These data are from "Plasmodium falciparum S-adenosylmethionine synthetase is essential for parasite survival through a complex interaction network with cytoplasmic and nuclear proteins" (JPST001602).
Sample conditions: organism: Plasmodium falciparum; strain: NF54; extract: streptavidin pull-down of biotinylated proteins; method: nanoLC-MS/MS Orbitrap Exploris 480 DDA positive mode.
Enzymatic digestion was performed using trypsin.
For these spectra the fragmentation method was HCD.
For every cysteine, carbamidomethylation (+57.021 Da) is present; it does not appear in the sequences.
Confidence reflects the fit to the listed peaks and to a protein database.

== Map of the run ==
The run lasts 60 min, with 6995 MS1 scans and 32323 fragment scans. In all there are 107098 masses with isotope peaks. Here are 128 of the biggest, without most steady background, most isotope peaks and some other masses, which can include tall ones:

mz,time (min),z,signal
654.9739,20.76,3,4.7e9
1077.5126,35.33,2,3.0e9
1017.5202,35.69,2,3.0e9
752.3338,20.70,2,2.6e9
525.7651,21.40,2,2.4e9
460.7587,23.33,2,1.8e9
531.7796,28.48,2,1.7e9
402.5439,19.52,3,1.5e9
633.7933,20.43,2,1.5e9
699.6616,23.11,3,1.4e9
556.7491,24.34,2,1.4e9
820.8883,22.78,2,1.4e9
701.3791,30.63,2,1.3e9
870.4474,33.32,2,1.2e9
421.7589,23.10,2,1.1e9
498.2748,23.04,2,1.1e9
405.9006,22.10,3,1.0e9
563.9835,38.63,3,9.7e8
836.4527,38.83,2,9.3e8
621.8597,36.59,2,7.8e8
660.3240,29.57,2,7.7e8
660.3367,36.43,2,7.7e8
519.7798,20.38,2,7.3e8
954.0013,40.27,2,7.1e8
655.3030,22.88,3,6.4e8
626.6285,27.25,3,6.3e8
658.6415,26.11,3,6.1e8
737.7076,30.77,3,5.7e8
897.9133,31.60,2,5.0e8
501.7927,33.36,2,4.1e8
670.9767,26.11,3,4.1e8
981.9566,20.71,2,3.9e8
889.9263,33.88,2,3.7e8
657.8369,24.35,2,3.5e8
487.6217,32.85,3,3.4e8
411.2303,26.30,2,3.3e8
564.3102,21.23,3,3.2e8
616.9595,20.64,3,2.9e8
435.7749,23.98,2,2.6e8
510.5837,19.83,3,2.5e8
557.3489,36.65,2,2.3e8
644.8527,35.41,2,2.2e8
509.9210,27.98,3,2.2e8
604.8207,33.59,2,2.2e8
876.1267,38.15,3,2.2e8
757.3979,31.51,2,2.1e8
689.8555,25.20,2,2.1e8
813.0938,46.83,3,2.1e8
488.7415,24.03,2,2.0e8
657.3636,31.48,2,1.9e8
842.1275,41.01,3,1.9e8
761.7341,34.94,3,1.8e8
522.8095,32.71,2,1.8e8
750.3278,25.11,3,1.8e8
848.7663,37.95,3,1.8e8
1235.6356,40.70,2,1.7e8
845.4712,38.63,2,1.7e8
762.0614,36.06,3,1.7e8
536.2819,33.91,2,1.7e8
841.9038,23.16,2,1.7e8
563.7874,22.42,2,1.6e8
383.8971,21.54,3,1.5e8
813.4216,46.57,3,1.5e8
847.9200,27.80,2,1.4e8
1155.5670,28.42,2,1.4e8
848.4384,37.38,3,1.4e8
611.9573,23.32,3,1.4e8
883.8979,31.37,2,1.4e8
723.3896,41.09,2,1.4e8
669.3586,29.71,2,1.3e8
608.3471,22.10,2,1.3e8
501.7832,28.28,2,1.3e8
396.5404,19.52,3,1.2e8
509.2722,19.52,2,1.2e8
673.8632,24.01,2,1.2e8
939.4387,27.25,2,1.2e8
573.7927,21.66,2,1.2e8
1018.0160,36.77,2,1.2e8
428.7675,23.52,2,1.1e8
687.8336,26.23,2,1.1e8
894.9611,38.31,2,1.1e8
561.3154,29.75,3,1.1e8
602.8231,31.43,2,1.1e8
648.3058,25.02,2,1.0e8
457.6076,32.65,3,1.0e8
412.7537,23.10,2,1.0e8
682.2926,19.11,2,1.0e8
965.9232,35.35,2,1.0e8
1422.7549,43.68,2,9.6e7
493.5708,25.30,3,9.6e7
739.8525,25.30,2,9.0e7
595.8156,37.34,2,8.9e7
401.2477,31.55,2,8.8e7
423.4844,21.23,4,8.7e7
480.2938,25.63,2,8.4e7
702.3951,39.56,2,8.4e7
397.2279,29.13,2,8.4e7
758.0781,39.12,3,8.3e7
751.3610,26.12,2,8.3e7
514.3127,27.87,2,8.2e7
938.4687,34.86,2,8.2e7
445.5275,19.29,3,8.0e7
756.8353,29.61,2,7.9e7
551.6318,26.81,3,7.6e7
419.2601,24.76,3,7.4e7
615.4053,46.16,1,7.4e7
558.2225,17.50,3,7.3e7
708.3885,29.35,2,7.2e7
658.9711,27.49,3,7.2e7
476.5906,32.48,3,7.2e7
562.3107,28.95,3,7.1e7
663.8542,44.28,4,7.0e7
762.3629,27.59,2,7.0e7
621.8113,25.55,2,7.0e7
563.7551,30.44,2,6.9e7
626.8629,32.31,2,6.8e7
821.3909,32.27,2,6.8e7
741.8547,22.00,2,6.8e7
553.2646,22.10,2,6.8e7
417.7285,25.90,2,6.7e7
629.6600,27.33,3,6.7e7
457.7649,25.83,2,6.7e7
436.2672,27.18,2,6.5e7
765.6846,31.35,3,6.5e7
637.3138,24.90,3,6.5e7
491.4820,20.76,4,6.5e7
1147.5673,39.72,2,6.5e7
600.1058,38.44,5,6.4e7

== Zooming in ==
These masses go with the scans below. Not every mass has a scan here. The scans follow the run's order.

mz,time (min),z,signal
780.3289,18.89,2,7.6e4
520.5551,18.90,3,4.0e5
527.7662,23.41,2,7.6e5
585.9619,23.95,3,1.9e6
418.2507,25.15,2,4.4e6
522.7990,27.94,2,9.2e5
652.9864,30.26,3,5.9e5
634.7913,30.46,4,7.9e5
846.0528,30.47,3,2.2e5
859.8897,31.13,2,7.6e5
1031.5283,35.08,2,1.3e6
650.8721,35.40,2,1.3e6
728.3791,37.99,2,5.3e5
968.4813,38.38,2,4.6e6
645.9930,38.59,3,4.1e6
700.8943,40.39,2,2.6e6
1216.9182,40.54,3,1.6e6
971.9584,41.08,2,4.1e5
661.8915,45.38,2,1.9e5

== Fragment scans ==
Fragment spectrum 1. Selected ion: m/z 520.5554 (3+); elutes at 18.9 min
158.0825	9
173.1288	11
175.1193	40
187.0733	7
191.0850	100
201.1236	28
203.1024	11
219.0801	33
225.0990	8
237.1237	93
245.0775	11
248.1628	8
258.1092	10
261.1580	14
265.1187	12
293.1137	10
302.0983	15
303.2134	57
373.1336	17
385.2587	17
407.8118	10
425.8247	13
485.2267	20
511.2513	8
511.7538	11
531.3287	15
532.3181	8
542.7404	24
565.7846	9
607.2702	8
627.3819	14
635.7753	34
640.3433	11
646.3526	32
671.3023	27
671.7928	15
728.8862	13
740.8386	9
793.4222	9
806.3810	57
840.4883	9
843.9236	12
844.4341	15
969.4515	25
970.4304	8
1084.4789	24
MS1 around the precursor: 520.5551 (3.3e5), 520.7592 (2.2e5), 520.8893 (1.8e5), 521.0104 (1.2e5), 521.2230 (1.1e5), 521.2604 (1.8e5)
Hits:
1. SMAGEDYCDIDKR - 99%
Assignments: 175.1193 y1, 187.0733 internal GE, 191.0850 a2, 219.0801 b2, 245.0775 internal ED, 258.1092 internal AGE, 302.0983 internal GED, 303.2134 y2, 373.1336 internal AGED, 485.2267 y7++, 531.3287 y4, 542.7404 y8++, 607.2702 y9++, 635.7753 y10++, 646.3526 y5, 671.3023 y11++, 806.3810 y6, 969.4515 y7, 1084.4789 y8

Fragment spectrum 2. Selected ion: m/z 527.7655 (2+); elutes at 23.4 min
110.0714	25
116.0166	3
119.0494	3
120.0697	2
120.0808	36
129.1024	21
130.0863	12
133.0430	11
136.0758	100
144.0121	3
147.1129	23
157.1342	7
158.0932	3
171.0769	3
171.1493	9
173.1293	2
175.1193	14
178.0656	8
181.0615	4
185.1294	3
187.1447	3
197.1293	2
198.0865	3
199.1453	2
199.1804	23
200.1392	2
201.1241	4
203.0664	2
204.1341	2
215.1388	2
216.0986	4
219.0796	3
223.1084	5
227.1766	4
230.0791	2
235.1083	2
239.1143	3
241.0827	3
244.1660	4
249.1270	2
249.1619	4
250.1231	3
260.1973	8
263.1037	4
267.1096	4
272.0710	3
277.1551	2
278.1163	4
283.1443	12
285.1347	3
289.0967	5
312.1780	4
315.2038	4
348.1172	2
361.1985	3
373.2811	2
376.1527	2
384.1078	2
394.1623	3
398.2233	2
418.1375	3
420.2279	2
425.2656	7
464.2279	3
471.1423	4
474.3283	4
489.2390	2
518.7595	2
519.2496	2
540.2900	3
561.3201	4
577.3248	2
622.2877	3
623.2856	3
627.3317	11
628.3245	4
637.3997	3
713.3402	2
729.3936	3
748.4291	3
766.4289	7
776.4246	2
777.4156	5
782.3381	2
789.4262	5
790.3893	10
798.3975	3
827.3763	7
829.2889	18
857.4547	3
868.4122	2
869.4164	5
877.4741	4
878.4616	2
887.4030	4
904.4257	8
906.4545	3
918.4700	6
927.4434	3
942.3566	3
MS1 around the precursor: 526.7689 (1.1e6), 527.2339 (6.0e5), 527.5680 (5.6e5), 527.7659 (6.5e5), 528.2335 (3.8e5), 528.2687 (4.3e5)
Hits:
1. CQEYTLIK - 99%
Assignments: 129.1024 y1-H2O, 130.0863 y1-NH3, 133.0430 a1, 136.0758 imm. Y, 147.1129 y1, 260.1973 y2, 272.0710 b2-NH3, 289.0967 b2, 373.2811 y3, 376.1527 internal EYT-H2O, 394.1623 internal EYT, 418.1375 b3, 474.3283 y4, 518.7595 prec-H2O++, 519.2496 prec-NH3++, 748.4291 y6-H2O, 766.4289 y6, 877.4741 y7-NH3
Likely interfering peptide: YFDSYNYSDIHR, 3+, precursor 527.23. Ions: 175.1193 y1, 312.1780 y2, 425.2656 y3, 540.2900 y4, 790.3893 y6, 904.4257 y7

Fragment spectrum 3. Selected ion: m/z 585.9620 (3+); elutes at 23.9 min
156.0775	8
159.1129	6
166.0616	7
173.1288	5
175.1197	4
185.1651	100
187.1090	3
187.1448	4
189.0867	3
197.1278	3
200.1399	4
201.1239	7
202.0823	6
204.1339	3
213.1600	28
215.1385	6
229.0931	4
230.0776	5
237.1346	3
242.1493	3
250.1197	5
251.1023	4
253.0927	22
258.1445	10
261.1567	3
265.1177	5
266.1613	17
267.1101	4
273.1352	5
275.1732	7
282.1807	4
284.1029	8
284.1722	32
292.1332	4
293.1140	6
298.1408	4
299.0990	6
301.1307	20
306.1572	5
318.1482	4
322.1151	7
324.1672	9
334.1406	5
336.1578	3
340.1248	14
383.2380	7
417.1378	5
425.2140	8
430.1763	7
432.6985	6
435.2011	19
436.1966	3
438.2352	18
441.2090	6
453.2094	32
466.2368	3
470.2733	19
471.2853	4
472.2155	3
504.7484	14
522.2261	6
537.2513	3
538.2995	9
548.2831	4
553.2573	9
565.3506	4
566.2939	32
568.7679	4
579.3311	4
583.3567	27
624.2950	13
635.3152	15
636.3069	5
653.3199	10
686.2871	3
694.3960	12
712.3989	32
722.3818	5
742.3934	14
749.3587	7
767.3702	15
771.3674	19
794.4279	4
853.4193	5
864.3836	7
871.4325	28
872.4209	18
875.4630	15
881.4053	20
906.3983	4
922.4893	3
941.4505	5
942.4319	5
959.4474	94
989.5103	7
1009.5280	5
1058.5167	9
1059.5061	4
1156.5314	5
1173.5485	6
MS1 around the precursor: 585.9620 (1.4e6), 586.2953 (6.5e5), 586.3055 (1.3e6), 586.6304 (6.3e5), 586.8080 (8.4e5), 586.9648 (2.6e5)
Hits:
1. HDSILSNNYELSVHK - 99%
Assignments: 253.0927 b2, 266.1613 y2-H2O, 284.1722 y2, 306.1572 internal SVH-H2O, 322.1151 b3-H2O, 324.1672 internal SVH, 340.1248 b3, 383.2380 y3, 425.2140 a4, 432.6985 b8-NH3++, 435.2011 b4-H2O, 438.2352 y7++, 441.2090 b8++, 453.2094 b4, 470.2733 y4, 538.2995 a5, 548.2831 b5-H2O, 565.3506 y5-H2O, 566.2939 b5, 583.3567 y5, 635.3152 b6-H2O, 653.3199 b6, 712.3989 y6, 749.3587 b7-H2O, 767.3702 b7, 853.4193 a8, 864.3836 b8-NH3, 875.4630 y7, 881.4053 b8, 989.5103 y8, 1173.5485 y10-NH3
Likely interfering peptide: LVSTFADYQK, 2+, precursor 586.31. Ions: 213.1600 b2, 275.1732 y2, 624.2950 y5, 771.3674 y6, 872.4209 y7, 959.4474 y8, 1058.5167 y9

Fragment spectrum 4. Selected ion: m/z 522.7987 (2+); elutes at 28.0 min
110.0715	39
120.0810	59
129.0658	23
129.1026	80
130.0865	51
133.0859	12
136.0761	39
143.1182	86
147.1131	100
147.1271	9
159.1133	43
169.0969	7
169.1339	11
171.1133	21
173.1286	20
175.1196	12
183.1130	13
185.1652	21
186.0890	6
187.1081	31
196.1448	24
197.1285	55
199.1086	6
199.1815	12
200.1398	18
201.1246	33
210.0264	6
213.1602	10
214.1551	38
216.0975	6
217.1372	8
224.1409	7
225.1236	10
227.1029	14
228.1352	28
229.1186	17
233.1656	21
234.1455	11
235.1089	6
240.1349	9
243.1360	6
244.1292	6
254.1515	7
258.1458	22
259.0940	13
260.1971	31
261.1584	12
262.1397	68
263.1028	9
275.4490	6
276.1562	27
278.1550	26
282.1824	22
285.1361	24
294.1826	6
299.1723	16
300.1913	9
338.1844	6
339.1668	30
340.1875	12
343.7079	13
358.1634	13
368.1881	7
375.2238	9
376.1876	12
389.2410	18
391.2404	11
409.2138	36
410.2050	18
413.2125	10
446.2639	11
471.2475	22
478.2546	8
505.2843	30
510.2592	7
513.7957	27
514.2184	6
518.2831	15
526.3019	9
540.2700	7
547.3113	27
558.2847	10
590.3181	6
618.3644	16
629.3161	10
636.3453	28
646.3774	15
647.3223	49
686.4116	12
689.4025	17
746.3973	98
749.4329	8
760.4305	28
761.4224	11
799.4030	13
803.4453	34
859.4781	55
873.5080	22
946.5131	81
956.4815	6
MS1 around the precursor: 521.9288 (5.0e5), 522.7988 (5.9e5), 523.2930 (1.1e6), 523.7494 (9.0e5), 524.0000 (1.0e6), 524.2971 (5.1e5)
Hits:
1. QINAINIMK - 99%
Assignments: 129.1026 y1-H2O, 130.0865 y1-NH3, 147.1131 y1, 214.1551 a2, 224.1409 b2-H2O, 225.1236 b2-NH3, 278.1550 y2, 299.1723 internal INA, 338.1844 b3-H2O, 339.1668 b3-NH3, 391.2404 y3, 410.2050 b4-NH3, 413.2125 internal NAIN, 505.2843 y4, 513.7957 prec-H2O++, 618.3644 y5, 636.3453 b6-H2O, 689.4025 y6, 749.4329 b7-H2O, 803.4453 y7
Likely interfering peptide: VSIVEEIEK, 2+, precursor 523.29. Ions: 187.1081 b2, 276.1562 y2, 300.1913 b3, 389.2410 y3, 518.2831 y4, 647.3223 y5, 746.3973 y6, 859.4781 y7, 946.5131 y8

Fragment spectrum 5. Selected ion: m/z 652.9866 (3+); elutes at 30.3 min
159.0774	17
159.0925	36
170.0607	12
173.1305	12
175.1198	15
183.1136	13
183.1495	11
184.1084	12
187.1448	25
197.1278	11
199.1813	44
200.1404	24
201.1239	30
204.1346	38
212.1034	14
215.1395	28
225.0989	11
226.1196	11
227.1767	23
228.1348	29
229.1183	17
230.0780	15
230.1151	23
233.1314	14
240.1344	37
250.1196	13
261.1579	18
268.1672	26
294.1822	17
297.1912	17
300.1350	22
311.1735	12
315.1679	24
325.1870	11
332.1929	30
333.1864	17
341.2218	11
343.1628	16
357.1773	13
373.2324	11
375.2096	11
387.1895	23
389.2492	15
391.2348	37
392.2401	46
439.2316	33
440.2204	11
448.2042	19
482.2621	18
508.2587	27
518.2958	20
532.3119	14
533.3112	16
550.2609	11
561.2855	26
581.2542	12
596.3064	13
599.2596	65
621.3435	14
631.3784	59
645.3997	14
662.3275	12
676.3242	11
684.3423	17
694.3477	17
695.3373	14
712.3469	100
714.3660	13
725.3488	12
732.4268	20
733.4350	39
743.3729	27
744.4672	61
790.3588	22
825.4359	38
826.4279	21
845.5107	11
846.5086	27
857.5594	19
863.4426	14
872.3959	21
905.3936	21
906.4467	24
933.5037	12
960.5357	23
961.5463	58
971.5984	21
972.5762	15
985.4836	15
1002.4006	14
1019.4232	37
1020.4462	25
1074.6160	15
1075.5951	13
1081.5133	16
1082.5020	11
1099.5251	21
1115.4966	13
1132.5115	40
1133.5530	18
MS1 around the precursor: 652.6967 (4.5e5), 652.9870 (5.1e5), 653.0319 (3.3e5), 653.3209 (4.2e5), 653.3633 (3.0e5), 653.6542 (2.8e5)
Hits:
1. HSTICIILNDNDLDEGK - 99%
Assignments: 204.1346 y2, 225.0989 b2, 300.1350 b5++, 315.1679 y3-H2O, 341.2218 internal ILN, 343.1628 internal LND, 439.2316 b4, 448.2042 y4, 561.2855 y5, 581.2542 b5-H2O, 599.2596 b5, 676.3242 y6, 712.3469 b6, 790.3588 y7, 825.4359 b7, 905.3936 y8, 1002.4006 y9-NH3, 1019.4232 y9, 1115.4966 y10-NH3, 1132.5115 y10

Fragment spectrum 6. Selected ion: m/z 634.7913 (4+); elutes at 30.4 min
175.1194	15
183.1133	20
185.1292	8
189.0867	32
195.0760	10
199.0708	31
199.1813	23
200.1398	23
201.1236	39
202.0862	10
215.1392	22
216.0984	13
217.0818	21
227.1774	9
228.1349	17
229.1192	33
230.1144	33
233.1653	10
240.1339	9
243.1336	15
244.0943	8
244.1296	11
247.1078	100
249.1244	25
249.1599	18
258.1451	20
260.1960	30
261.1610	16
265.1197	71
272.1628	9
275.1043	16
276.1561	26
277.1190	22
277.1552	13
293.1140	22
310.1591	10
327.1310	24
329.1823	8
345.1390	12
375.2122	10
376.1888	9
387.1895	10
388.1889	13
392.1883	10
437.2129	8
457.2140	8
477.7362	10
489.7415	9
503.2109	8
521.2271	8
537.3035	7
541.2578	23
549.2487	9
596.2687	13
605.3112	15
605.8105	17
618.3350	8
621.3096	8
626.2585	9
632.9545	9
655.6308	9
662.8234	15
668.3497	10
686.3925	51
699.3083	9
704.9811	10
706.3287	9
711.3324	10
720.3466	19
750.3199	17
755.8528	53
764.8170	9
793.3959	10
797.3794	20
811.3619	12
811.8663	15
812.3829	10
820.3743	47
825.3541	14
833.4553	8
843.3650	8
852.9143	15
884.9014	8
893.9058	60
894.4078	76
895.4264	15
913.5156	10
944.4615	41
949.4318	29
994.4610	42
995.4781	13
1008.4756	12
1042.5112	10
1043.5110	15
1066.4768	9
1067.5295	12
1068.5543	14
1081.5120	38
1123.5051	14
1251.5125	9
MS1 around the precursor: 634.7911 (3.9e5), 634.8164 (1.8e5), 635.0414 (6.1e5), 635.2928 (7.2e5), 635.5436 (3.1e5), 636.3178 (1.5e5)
Hits:
1. EYLDTQFEADDKHFEMNYIK - 99%
Assignments: 260.1960 y2, 265.1197 a2, 275.1043 b2-H2O, 293.1140 b2, 327.1310 internal DTQ-H2O, 345.1390 internal DTQ, 388.1889 b3-H2O, 503.2109 b4-H2O, 521.2271 b4, 537.3035 y4, 541.2578 y8++, 596.2687 y14+++, 605.3112 y9++, 605.8105 y9++ M+1, 662.8234 y10++, 668.3497 y5, 711.3324 y11-H2O++, 720.3466 y11++, 750.3199 b6, 755.8528 y12++, 797.3794 y6, 811.3619 y13-H2O++, 811.8663 y13-NH3++, 820.3743 y13++, 884.9014 y14-H2O++, 893.9058 y14++, 894.4078 y14++ M+1, 944.4615 y7, 949.4318 y15-NH3++, 1008.4756 y16++, 1081.5120 y8

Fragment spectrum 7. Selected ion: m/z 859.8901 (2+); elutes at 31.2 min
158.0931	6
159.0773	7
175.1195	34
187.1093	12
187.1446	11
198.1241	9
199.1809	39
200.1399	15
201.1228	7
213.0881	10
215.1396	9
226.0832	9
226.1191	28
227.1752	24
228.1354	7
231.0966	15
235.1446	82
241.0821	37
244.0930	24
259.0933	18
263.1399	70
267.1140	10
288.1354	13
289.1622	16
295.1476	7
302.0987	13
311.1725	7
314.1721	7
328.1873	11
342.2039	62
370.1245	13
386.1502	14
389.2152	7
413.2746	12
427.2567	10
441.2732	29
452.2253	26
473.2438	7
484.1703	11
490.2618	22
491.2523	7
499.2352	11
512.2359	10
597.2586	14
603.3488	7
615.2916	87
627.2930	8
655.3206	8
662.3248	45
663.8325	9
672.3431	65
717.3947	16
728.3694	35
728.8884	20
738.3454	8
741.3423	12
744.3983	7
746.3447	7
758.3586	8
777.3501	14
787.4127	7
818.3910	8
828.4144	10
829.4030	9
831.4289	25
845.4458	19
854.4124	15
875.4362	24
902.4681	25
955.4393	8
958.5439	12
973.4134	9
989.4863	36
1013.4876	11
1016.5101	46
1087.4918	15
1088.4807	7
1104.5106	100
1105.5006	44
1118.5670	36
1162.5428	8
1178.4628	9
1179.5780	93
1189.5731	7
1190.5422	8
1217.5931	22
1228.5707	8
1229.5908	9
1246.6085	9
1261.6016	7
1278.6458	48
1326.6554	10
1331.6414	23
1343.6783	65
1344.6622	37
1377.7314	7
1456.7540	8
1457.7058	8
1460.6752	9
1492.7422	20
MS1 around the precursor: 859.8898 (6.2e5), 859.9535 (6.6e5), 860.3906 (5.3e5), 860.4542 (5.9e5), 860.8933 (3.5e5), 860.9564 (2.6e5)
Hits:
1. EEENIDNFIYYNR - 99%
Assignments: 158.0931 y1-NH3, 175.1195 y1, 231.0966 a2, 241.0821 b2-H2O, 259.0933 b2, 289.1622 y2, 370.1245 b3-H2O, 452.2253 y3, 484.1703 b4-H2O, 597.2586 b5-H2O, 615.2916 y4, 728.3694 y5, 875.4362 y6, 989.4863 y7, 1087.4918 y8-NH3, 1104.5106 y8, 1217.5931 y9, 1331.6414 y10, 1460.6752 y11

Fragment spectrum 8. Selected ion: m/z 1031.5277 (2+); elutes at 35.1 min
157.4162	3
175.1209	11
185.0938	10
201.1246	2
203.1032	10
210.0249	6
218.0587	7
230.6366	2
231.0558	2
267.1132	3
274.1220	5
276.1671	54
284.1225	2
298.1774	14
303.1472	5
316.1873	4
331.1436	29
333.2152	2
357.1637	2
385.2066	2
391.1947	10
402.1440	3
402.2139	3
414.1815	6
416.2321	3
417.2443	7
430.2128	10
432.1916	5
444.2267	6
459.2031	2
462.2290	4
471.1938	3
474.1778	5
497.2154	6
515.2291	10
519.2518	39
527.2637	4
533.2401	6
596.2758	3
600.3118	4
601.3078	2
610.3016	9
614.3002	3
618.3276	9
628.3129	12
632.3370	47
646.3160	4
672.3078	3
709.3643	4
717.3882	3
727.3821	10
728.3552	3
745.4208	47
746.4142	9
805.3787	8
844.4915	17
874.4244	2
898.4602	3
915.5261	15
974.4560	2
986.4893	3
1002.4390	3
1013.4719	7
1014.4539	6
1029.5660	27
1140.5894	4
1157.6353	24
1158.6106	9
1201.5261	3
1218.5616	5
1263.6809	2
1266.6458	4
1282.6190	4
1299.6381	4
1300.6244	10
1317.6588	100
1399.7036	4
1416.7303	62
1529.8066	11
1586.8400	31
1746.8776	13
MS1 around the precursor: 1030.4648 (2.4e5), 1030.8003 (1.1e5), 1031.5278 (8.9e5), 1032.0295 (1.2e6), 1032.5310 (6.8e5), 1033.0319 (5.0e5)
Hits:
1. TTICGLVCQNAVILGADTR - 99%
Assignments: 175.1209 y1, 185.0938 b2-H2O, 203.1032 b2, 218.0587 internal CG, 274.1220 internal IC, 276.1671 y2, 298.1774 b3-H2O, 316.1873 b3, 331.1436 internal ICG, 391.1947 y3, 430.2128 internal CGLV, 432.1916 internal TICG, 444.2267 internal ICGL, 462.2290 y4, 474.1778 internal CQNA, 515.2291 b5-H2O, 519.2518 y5, 533.2401 b5, 628.3129 b6-H2O, 632.3370 y6, 727.3821 b7-H2O, 745.4208 y7, 844.4915 y8, 915.5261 y9, 1029.5660 y10, 1157.6353 y11, 1201.5261 b11-NH3, 1218.5616 b11, 1317.6588 y12, 1399.7036 y13-NH3, 1416.7303 y13, 1529.8066 y14, 1586.8400 y15, 1746.8776 y16

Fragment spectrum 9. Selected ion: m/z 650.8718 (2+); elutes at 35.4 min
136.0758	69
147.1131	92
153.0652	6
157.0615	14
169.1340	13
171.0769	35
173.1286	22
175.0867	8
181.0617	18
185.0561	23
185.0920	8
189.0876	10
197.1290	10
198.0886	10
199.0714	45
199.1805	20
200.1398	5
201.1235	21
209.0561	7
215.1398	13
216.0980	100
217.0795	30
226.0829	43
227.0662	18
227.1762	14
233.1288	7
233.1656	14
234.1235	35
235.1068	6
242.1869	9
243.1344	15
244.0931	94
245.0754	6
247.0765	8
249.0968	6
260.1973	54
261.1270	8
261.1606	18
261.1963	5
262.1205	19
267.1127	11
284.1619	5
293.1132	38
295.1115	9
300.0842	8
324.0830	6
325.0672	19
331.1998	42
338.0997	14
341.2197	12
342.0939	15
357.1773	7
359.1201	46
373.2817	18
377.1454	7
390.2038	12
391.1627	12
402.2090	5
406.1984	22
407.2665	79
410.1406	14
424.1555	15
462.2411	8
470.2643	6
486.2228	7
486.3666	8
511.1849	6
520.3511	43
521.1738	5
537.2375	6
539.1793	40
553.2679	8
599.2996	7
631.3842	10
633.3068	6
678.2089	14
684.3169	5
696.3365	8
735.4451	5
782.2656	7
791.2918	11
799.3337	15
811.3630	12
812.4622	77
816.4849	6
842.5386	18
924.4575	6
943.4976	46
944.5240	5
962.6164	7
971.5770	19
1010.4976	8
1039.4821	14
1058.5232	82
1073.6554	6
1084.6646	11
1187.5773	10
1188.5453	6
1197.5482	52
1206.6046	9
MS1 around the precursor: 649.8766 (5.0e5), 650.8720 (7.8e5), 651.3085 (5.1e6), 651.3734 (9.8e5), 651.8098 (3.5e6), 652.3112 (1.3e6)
Hits:
1. TDIENEIILLK - 99%
Assignments: 147.1131 y1, 189.0876 a2, 199.0714 b2-H2O, 217.0795 b2, 242.1869 y2-H2O, 260.1973 y2, 373.2817 y3, 486.3666 y4, 842.5386 y7, 971.5770 y8, 1084.6646 y9
Likely interfering peptide: NEDMYEIFLK, 2+, precursor 651.31. Ions: 244.0931 b2, 359.1201 b3, 407.2665 y3, 520.3511 y4, 782.2656 b6, 812.4622 y6, 943.4976 y7, 1058.5232 y8

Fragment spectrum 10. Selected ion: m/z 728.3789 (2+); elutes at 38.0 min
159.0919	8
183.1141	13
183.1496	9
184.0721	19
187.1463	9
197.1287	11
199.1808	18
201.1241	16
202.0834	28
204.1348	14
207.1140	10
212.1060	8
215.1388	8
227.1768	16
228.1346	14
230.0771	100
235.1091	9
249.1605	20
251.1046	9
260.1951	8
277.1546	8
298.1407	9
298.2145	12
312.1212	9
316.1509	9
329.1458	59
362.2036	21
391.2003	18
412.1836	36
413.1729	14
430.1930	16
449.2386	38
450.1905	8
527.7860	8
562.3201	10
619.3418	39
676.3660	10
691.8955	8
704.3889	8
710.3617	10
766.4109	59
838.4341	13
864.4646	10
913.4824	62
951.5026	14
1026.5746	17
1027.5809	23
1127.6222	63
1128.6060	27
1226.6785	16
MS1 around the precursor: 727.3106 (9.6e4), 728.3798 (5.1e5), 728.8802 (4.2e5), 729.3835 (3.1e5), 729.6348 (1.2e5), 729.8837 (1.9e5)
Hits:
1. NDVTLFFGLSGTGK - 99%
Assignments: 183.1141 internal VT-H2O, 187.1463 internal TL-CO, 197.1287 internal TL-H2O, 201.1241 internal VT, 202.0834 a2, 204.1348 y2, 215.1388 internal TL, 230.0771 b2, 298.1407 internal DVT-H2O, 312.1212 b3-NH3, 316.1509 internal DVT, 329.1458 b3, 362.2036 y4, 412.1836 b4-H2O, 430.1930 b4, 449.2386 y5, 562.3201 y6, 619.3418 y7, 766.4109 y8, 913.4824 y9, 1226.6785 y12

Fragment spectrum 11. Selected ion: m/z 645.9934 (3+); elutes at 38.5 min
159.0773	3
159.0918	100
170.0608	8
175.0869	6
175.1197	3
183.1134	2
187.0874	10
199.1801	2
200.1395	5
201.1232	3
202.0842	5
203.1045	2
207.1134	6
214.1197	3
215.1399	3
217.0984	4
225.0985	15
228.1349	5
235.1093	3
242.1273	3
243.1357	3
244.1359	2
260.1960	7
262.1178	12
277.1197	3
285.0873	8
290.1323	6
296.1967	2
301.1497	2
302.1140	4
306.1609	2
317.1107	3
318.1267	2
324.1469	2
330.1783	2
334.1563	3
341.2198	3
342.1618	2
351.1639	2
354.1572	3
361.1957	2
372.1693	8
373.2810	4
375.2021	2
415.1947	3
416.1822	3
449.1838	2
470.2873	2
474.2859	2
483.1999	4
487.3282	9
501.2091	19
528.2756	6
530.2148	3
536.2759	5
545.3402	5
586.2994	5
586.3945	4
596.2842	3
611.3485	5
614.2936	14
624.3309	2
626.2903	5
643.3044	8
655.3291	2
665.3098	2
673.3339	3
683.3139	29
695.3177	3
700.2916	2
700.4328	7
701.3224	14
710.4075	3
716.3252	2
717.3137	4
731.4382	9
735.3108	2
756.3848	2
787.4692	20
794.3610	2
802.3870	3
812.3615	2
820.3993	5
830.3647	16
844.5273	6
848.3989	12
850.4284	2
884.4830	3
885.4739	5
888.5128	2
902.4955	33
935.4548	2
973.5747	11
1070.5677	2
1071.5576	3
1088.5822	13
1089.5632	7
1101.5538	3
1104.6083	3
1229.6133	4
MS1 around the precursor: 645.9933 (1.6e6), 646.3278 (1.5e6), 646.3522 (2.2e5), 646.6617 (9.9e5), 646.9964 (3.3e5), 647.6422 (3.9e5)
Hits:
1. HSFEISFWDSNVNLIK - 99%
Assignments: 159.0918 imm. W, 183.1134 internal IS-H2O, 200.1395 internal NL-CO, 201.1232 internal IS, 202.0842 internal SN, 207.1134 internal SF-CO, 214.1197 internal NV, 215.1399 internal EI-CO, 217.0984 internal SF-H2O, 225.0985 b2, 228.1349 internal NL, 235.1093 internal SF, 243.1357 internal EI, 260.1960 y2, 277.1197 internal FE, 301.1497 internal SNV, 302.1140 internal WD, 306.1609 internal FW-CO, 317.1107 internal DSN, 334.1563 internal FW, 341.2198 internal NLI, 342.1618 b6-H2O++, 351.1639 b6++, 354.1572 b3-H2O, 372.1693 b3, 373.2810 y3, 415.1947 internal SNVN, 449.1838 internal FWD, 483.1999 b4-H2O, 487.3282 y4, 501.2091 b4, 536.2759 y9-NH3++, 586.2994 a5, 586.3945 y5, 596.2842 b5-H2O, 614.2936 b5, 673.3339 a6, 683.3139 b6-H2O, 700.4328 y6, 701.3224 b6, 716.3252 b12-H2O++, 787.4692 y7, 820.3993 a7, 830.3647 b14-NH3++, 848.3989 b7, 884.4830 y8-H2O, 885.4739 y8-NH3, 902.4955 y8, 1070.5677 y9-H2O, 1071.5576 y9-NH3, 1088.5822 y9
Likely interfering peptide: FNIATCGADEFVHLWR, 3+, precursor 645.98. Ions: 175.1197 y1, 262.1178 b2, 361.1957 y2, 375.2021 b3, 474.2859 y3, 710.4075 y5, 1101.5538 y8, 1229.6133 y10

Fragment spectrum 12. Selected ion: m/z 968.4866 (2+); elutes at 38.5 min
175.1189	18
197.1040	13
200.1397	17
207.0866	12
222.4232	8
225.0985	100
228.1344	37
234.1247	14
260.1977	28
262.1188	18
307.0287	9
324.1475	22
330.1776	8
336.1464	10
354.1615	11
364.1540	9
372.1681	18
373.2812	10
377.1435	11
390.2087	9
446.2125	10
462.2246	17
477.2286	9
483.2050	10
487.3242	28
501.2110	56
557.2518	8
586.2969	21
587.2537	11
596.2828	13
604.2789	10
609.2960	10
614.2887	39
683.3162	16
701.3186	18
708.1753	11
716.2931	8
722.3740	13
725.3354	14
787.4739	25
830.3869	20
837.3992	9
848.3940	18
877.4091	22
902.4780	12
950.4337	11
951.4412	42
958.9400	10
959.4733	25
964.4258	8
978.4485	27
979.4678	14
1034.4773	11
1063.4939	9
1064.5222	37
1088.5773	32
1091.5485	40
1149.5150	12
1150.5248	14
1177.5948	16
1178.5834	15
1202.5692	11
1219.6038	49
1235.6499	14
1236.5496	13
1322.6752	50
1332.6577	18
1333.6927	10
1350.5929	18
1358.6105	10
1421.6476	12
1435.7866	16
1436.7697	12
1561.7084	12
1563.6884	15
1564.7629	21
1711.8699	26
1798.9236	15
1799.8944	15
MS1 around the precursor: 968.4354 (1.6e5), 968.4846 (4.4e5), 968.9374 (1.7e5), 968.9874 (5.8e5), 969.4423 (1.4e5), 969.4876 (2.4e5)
Same neutral mass as scan 11, in a different charge state and at about the same time. Shared peaks include scan 11's b5, b6, b7, y2, y3, y4, y7 and y9.
Hits:
1. HSFEISFWDSNVNLIK - 99%
Assignments: 197.1040 a2, 207.0866 b2-H2O, 225.0985 b2, 260.1977 y2, 354.1615 b3-H2O, 364.1540 internal SFE, 372.1681 b3, 373.2812 y3, 483.2050 b4-H2O, 487.3242 y4, 501.2110 b4, 586.2969 a5, 596.2828 b5-H2O, 614.2887 b5, 683.3162 b6-H2O, 701.3186 b6, 725.3354 b12++, 787.4739 y7, 830.3869 b7-H2O, 848.3940 b7, 959.4733 prec-H2O++, 1034.4773 b8, 1088.5773 y9, 1149.5150 b9, 1150.5248 b9 M+1, 1235.6499 y10, 1236.5496 b10, 1322.6752 y11, 1350.5929 b11, 1435.7866 y12, 1563.6884 b13, 1711.8699 y14, 1798.9236 y15
Likely interfering peptide: INFNDIQLTMEDEVVR, 2+, precursor 968.48. Ions: 175.1189 y1, 228.1344 b2, 604.2789 b5, 877.4091 y7, 1091.5485 y9, 1219.6038 y10

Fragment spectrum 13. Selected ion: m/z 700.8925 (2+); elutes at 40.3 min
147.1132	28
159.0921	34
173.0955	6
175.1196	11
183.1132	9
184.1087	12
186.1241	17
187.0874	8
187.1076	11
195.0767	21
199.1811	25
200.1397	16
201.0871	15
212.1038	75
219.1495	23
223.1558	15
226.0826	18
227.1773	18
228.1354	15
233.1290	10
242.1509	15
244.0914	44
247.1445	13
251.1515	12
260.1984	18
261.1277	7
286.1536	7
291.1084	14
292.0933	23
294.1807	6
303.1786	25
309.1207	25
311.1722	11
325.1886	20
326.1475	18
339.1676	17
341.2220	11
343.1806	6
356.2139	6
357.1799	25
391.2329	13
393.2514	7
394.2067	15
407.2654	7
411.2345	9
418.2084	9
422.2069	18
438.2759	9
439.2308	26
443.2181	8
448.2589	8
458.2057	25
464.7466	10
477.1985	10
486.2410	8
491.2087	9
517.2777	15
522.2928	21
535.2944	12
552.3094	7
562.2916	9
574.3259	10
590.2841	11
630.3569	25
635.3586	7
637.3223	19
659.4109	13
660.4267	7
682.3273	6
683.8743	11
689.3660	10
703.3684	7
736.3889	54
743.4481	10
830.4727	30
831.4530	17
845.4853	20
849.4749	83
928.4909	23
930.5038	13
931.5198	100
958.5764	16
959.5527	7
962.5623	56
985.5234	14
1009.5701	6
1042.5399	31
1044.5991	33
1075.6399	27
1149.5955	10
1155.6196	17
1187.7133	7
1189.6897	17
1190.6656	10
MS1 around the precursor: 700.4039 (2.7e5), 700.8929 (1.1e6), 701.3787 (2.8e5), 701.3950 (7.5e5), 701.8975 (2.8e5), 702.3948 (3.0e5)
Hits:
1. NPNLIIVDDFIK - 99%
Assignments: 147.1132 y1, 184.1087 a2, 195.0767 b2-NH3, 212.1038 b2, 260.1984 y2, 309.1207 b3-NH3, 325.1886 internal PNL, 326.1475 b3, 341.2220 internal NLI, 407.2654 y3, 411.2345 a4, 422.2069 b4-NH3, 438.2759 internal PNLI, 439.2308 b4, 443.2181 internal IVDD, 477.1985 internal VDDF, 522.2928 y4, 535.2944 b5-NH3, 552.3094 b5, 635.3586 y11-NH3++, 637.3223 y5, 736.3889 y6, 849.4749 y7, 962.5623 y8, 1075.6399 y9, 1189.6897 y10

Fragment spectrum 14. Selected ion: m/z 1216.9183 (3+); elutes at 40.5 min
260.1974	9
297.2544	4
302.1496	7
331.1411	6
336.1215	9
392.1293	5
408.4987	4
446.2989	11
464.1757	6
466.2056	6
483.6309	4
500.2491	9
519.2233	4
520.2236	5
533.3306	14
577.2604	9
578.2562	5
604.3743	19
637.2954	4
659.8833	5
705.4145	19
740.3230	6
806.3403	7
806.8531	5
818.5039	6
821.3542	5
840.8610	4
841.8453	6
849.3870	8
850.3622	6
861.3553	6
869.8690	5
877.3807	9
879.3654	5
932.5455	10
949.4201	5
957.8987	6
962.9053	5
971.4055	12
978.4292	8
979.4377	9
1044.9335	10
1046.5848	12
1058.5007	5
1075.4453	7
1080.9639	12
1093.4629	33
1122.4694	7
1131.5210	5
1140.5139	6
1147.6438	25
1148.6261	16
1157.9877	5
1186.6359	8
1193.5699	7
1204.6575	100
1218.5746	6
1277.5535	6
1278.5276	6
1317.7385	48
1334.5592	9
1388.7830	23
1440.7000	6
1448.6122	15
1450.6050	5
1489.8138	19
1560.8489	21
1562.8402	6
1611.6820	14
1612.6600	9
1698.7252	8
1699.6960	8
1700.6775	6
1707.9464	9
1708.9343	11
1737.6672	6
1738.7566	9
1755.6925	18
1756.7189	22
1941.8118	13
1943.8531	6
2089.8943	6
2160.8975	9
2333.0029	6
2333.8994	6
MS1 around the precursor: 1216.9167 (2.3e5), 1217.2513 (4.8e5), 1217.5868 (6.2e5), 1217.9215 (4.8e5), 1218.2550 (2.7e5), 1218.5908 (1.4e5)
Hits:
1. DGYQLYHTDPSGNYSGWFATAIGTNNLTASSVLK - 99%
Assignments: 260.1974 y2, 331.1411 internal SGW, 336.1215 b3, 446.2989 y4, 464.1757 b4, 519.2233 internal PSGNY, 533.3306 y5, 577.2604 b5, 604.3743 y6, 705.4145 y7, 740.3230 b6, 806.3403 b14++, 818.5039 y8, 840.8610 b15-H2O++, 849.3870 a7, 869.8690 b16-NH3++, 877.3807 b7, 932.5455 y9, 962.9053 b17-NH3++, 971.4055 b17++, 978.4292 b8, 979.4377 b8 M+1, 1044.9335 b18++, 1046.5848 y10, 1075.4453 b9-H2O, 1093.4629 b9, 1122.4694 b20-NH3++, 1147.6438 y11, 1157.9877 b21-NH3++, 1186.6359 y12-H2O, 1204.6575 y12, 1277.5535 b11, 1317.7385 y13, 1334.5592 b12, 1388.7830 y14, 1448.6122 b13, 1489.8138 y15, 1560.8489 y16, 1611.6820 b14, 1698.7252 b15, 1707.9464 y17, 1755.6925 b16, 1941.8118 b17

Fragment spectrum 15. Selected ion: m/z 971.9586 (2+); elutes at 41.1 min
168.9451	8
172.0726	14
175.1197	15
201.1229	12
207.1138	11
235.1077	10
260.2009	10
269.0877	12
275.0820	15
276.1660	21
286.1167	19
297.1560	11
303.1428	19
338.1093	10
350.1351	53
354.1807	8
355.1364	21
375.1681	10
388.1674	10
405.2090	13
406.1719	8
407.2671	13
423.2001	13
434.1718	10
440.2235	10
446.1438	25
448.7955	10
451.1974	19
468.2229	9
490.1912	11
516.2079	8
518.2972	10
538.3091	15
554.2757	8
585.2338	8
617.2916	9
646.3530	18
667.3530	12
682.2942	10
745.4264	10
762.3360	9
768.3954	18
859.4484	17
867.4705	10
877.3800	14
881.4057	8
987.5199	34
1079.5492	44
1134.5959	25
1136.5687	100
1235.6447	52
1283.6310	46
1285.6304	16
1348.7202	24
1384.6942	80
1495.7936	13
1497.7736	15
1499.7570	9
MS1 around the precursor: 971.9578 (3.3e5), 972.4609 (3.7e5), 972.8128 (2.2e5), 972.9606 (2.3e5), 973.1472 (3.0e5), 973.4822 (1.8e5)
Hits:
1. GNNCITFGPDVTEMFLK - 99%
Assignments: 172.0726 b2, 201.1229 internal VT, 260.2009 y2, 269.0877 b3-NH3, 275.0820 internal NC, 286.1167 b3, 388.1674 internal NCI, 407.2671 y3, 446.1438 b4, 538.3091 y4, 667.3530 y5, 768.3954 y6, 867.4705 y7, 1079.5492 y9, 1136.5687 y10, 1283.6310 y11, 1384.6942 y12, 1497.7736 y13

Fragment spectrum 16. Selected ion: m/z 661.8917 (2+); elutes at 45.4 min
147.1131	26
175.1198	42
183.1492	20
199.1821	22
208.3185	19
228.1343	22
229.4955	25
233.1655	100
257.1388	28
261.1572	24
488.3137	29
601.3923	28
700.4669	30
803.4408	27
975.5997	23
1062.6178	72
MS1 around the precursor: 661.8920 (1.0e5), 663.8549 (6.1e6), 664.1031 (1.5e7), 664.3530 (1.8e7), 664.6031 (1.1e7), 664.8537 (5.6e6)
Hits:
1. LFSFQVIDILK - 99%
Assignments: 147.1131 y1, 228.1343 internal QV, 233.1655 a2, 261.1572 b2, 488.3137 y4, 601.3923 y5, 700.4669 y6, 975.5997 y8, 1062.6178 y9

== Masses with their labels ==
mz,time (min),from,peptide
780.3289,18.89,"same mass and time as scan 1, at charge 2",SMAGEDYCDIDKR
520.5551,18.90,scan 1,SMAGEDYCDIDKR
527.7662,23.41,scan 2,CQEYTLIK
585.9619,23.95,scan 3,HDSILSNNYELSVHK
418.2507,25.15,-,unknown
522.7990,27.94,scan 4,QINAINIMK
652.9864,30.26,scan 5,HSTICIILNDNDLDEGK
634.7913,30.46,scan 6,EYLDTQFEADDKHFEMNYIK
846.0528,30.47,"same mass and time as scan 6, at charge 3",EYLDTQFEADDKHFEMNYIK
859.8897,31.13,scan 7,EEENIDNFIYYNR
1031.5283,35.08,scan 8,TTICGLVCQNAVILGADTR
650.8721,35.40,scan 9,TDIENEIILLK
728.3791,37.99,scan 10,NDVTLFFGLSGTGK
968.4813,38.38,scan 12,HSFEISFWDSNVNLIK
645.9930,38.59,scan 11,HSFEISFWDSNVNLIK
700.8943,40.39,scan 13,NPNLIIVDDFIK
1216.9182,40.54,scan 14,DGYQLYHTDPSGNYSGWFATAIGTNNLTASSVLK
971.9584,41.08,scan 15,GNNCITFGPDVTEMFLK
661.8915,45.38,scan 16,LFSFQVIDILK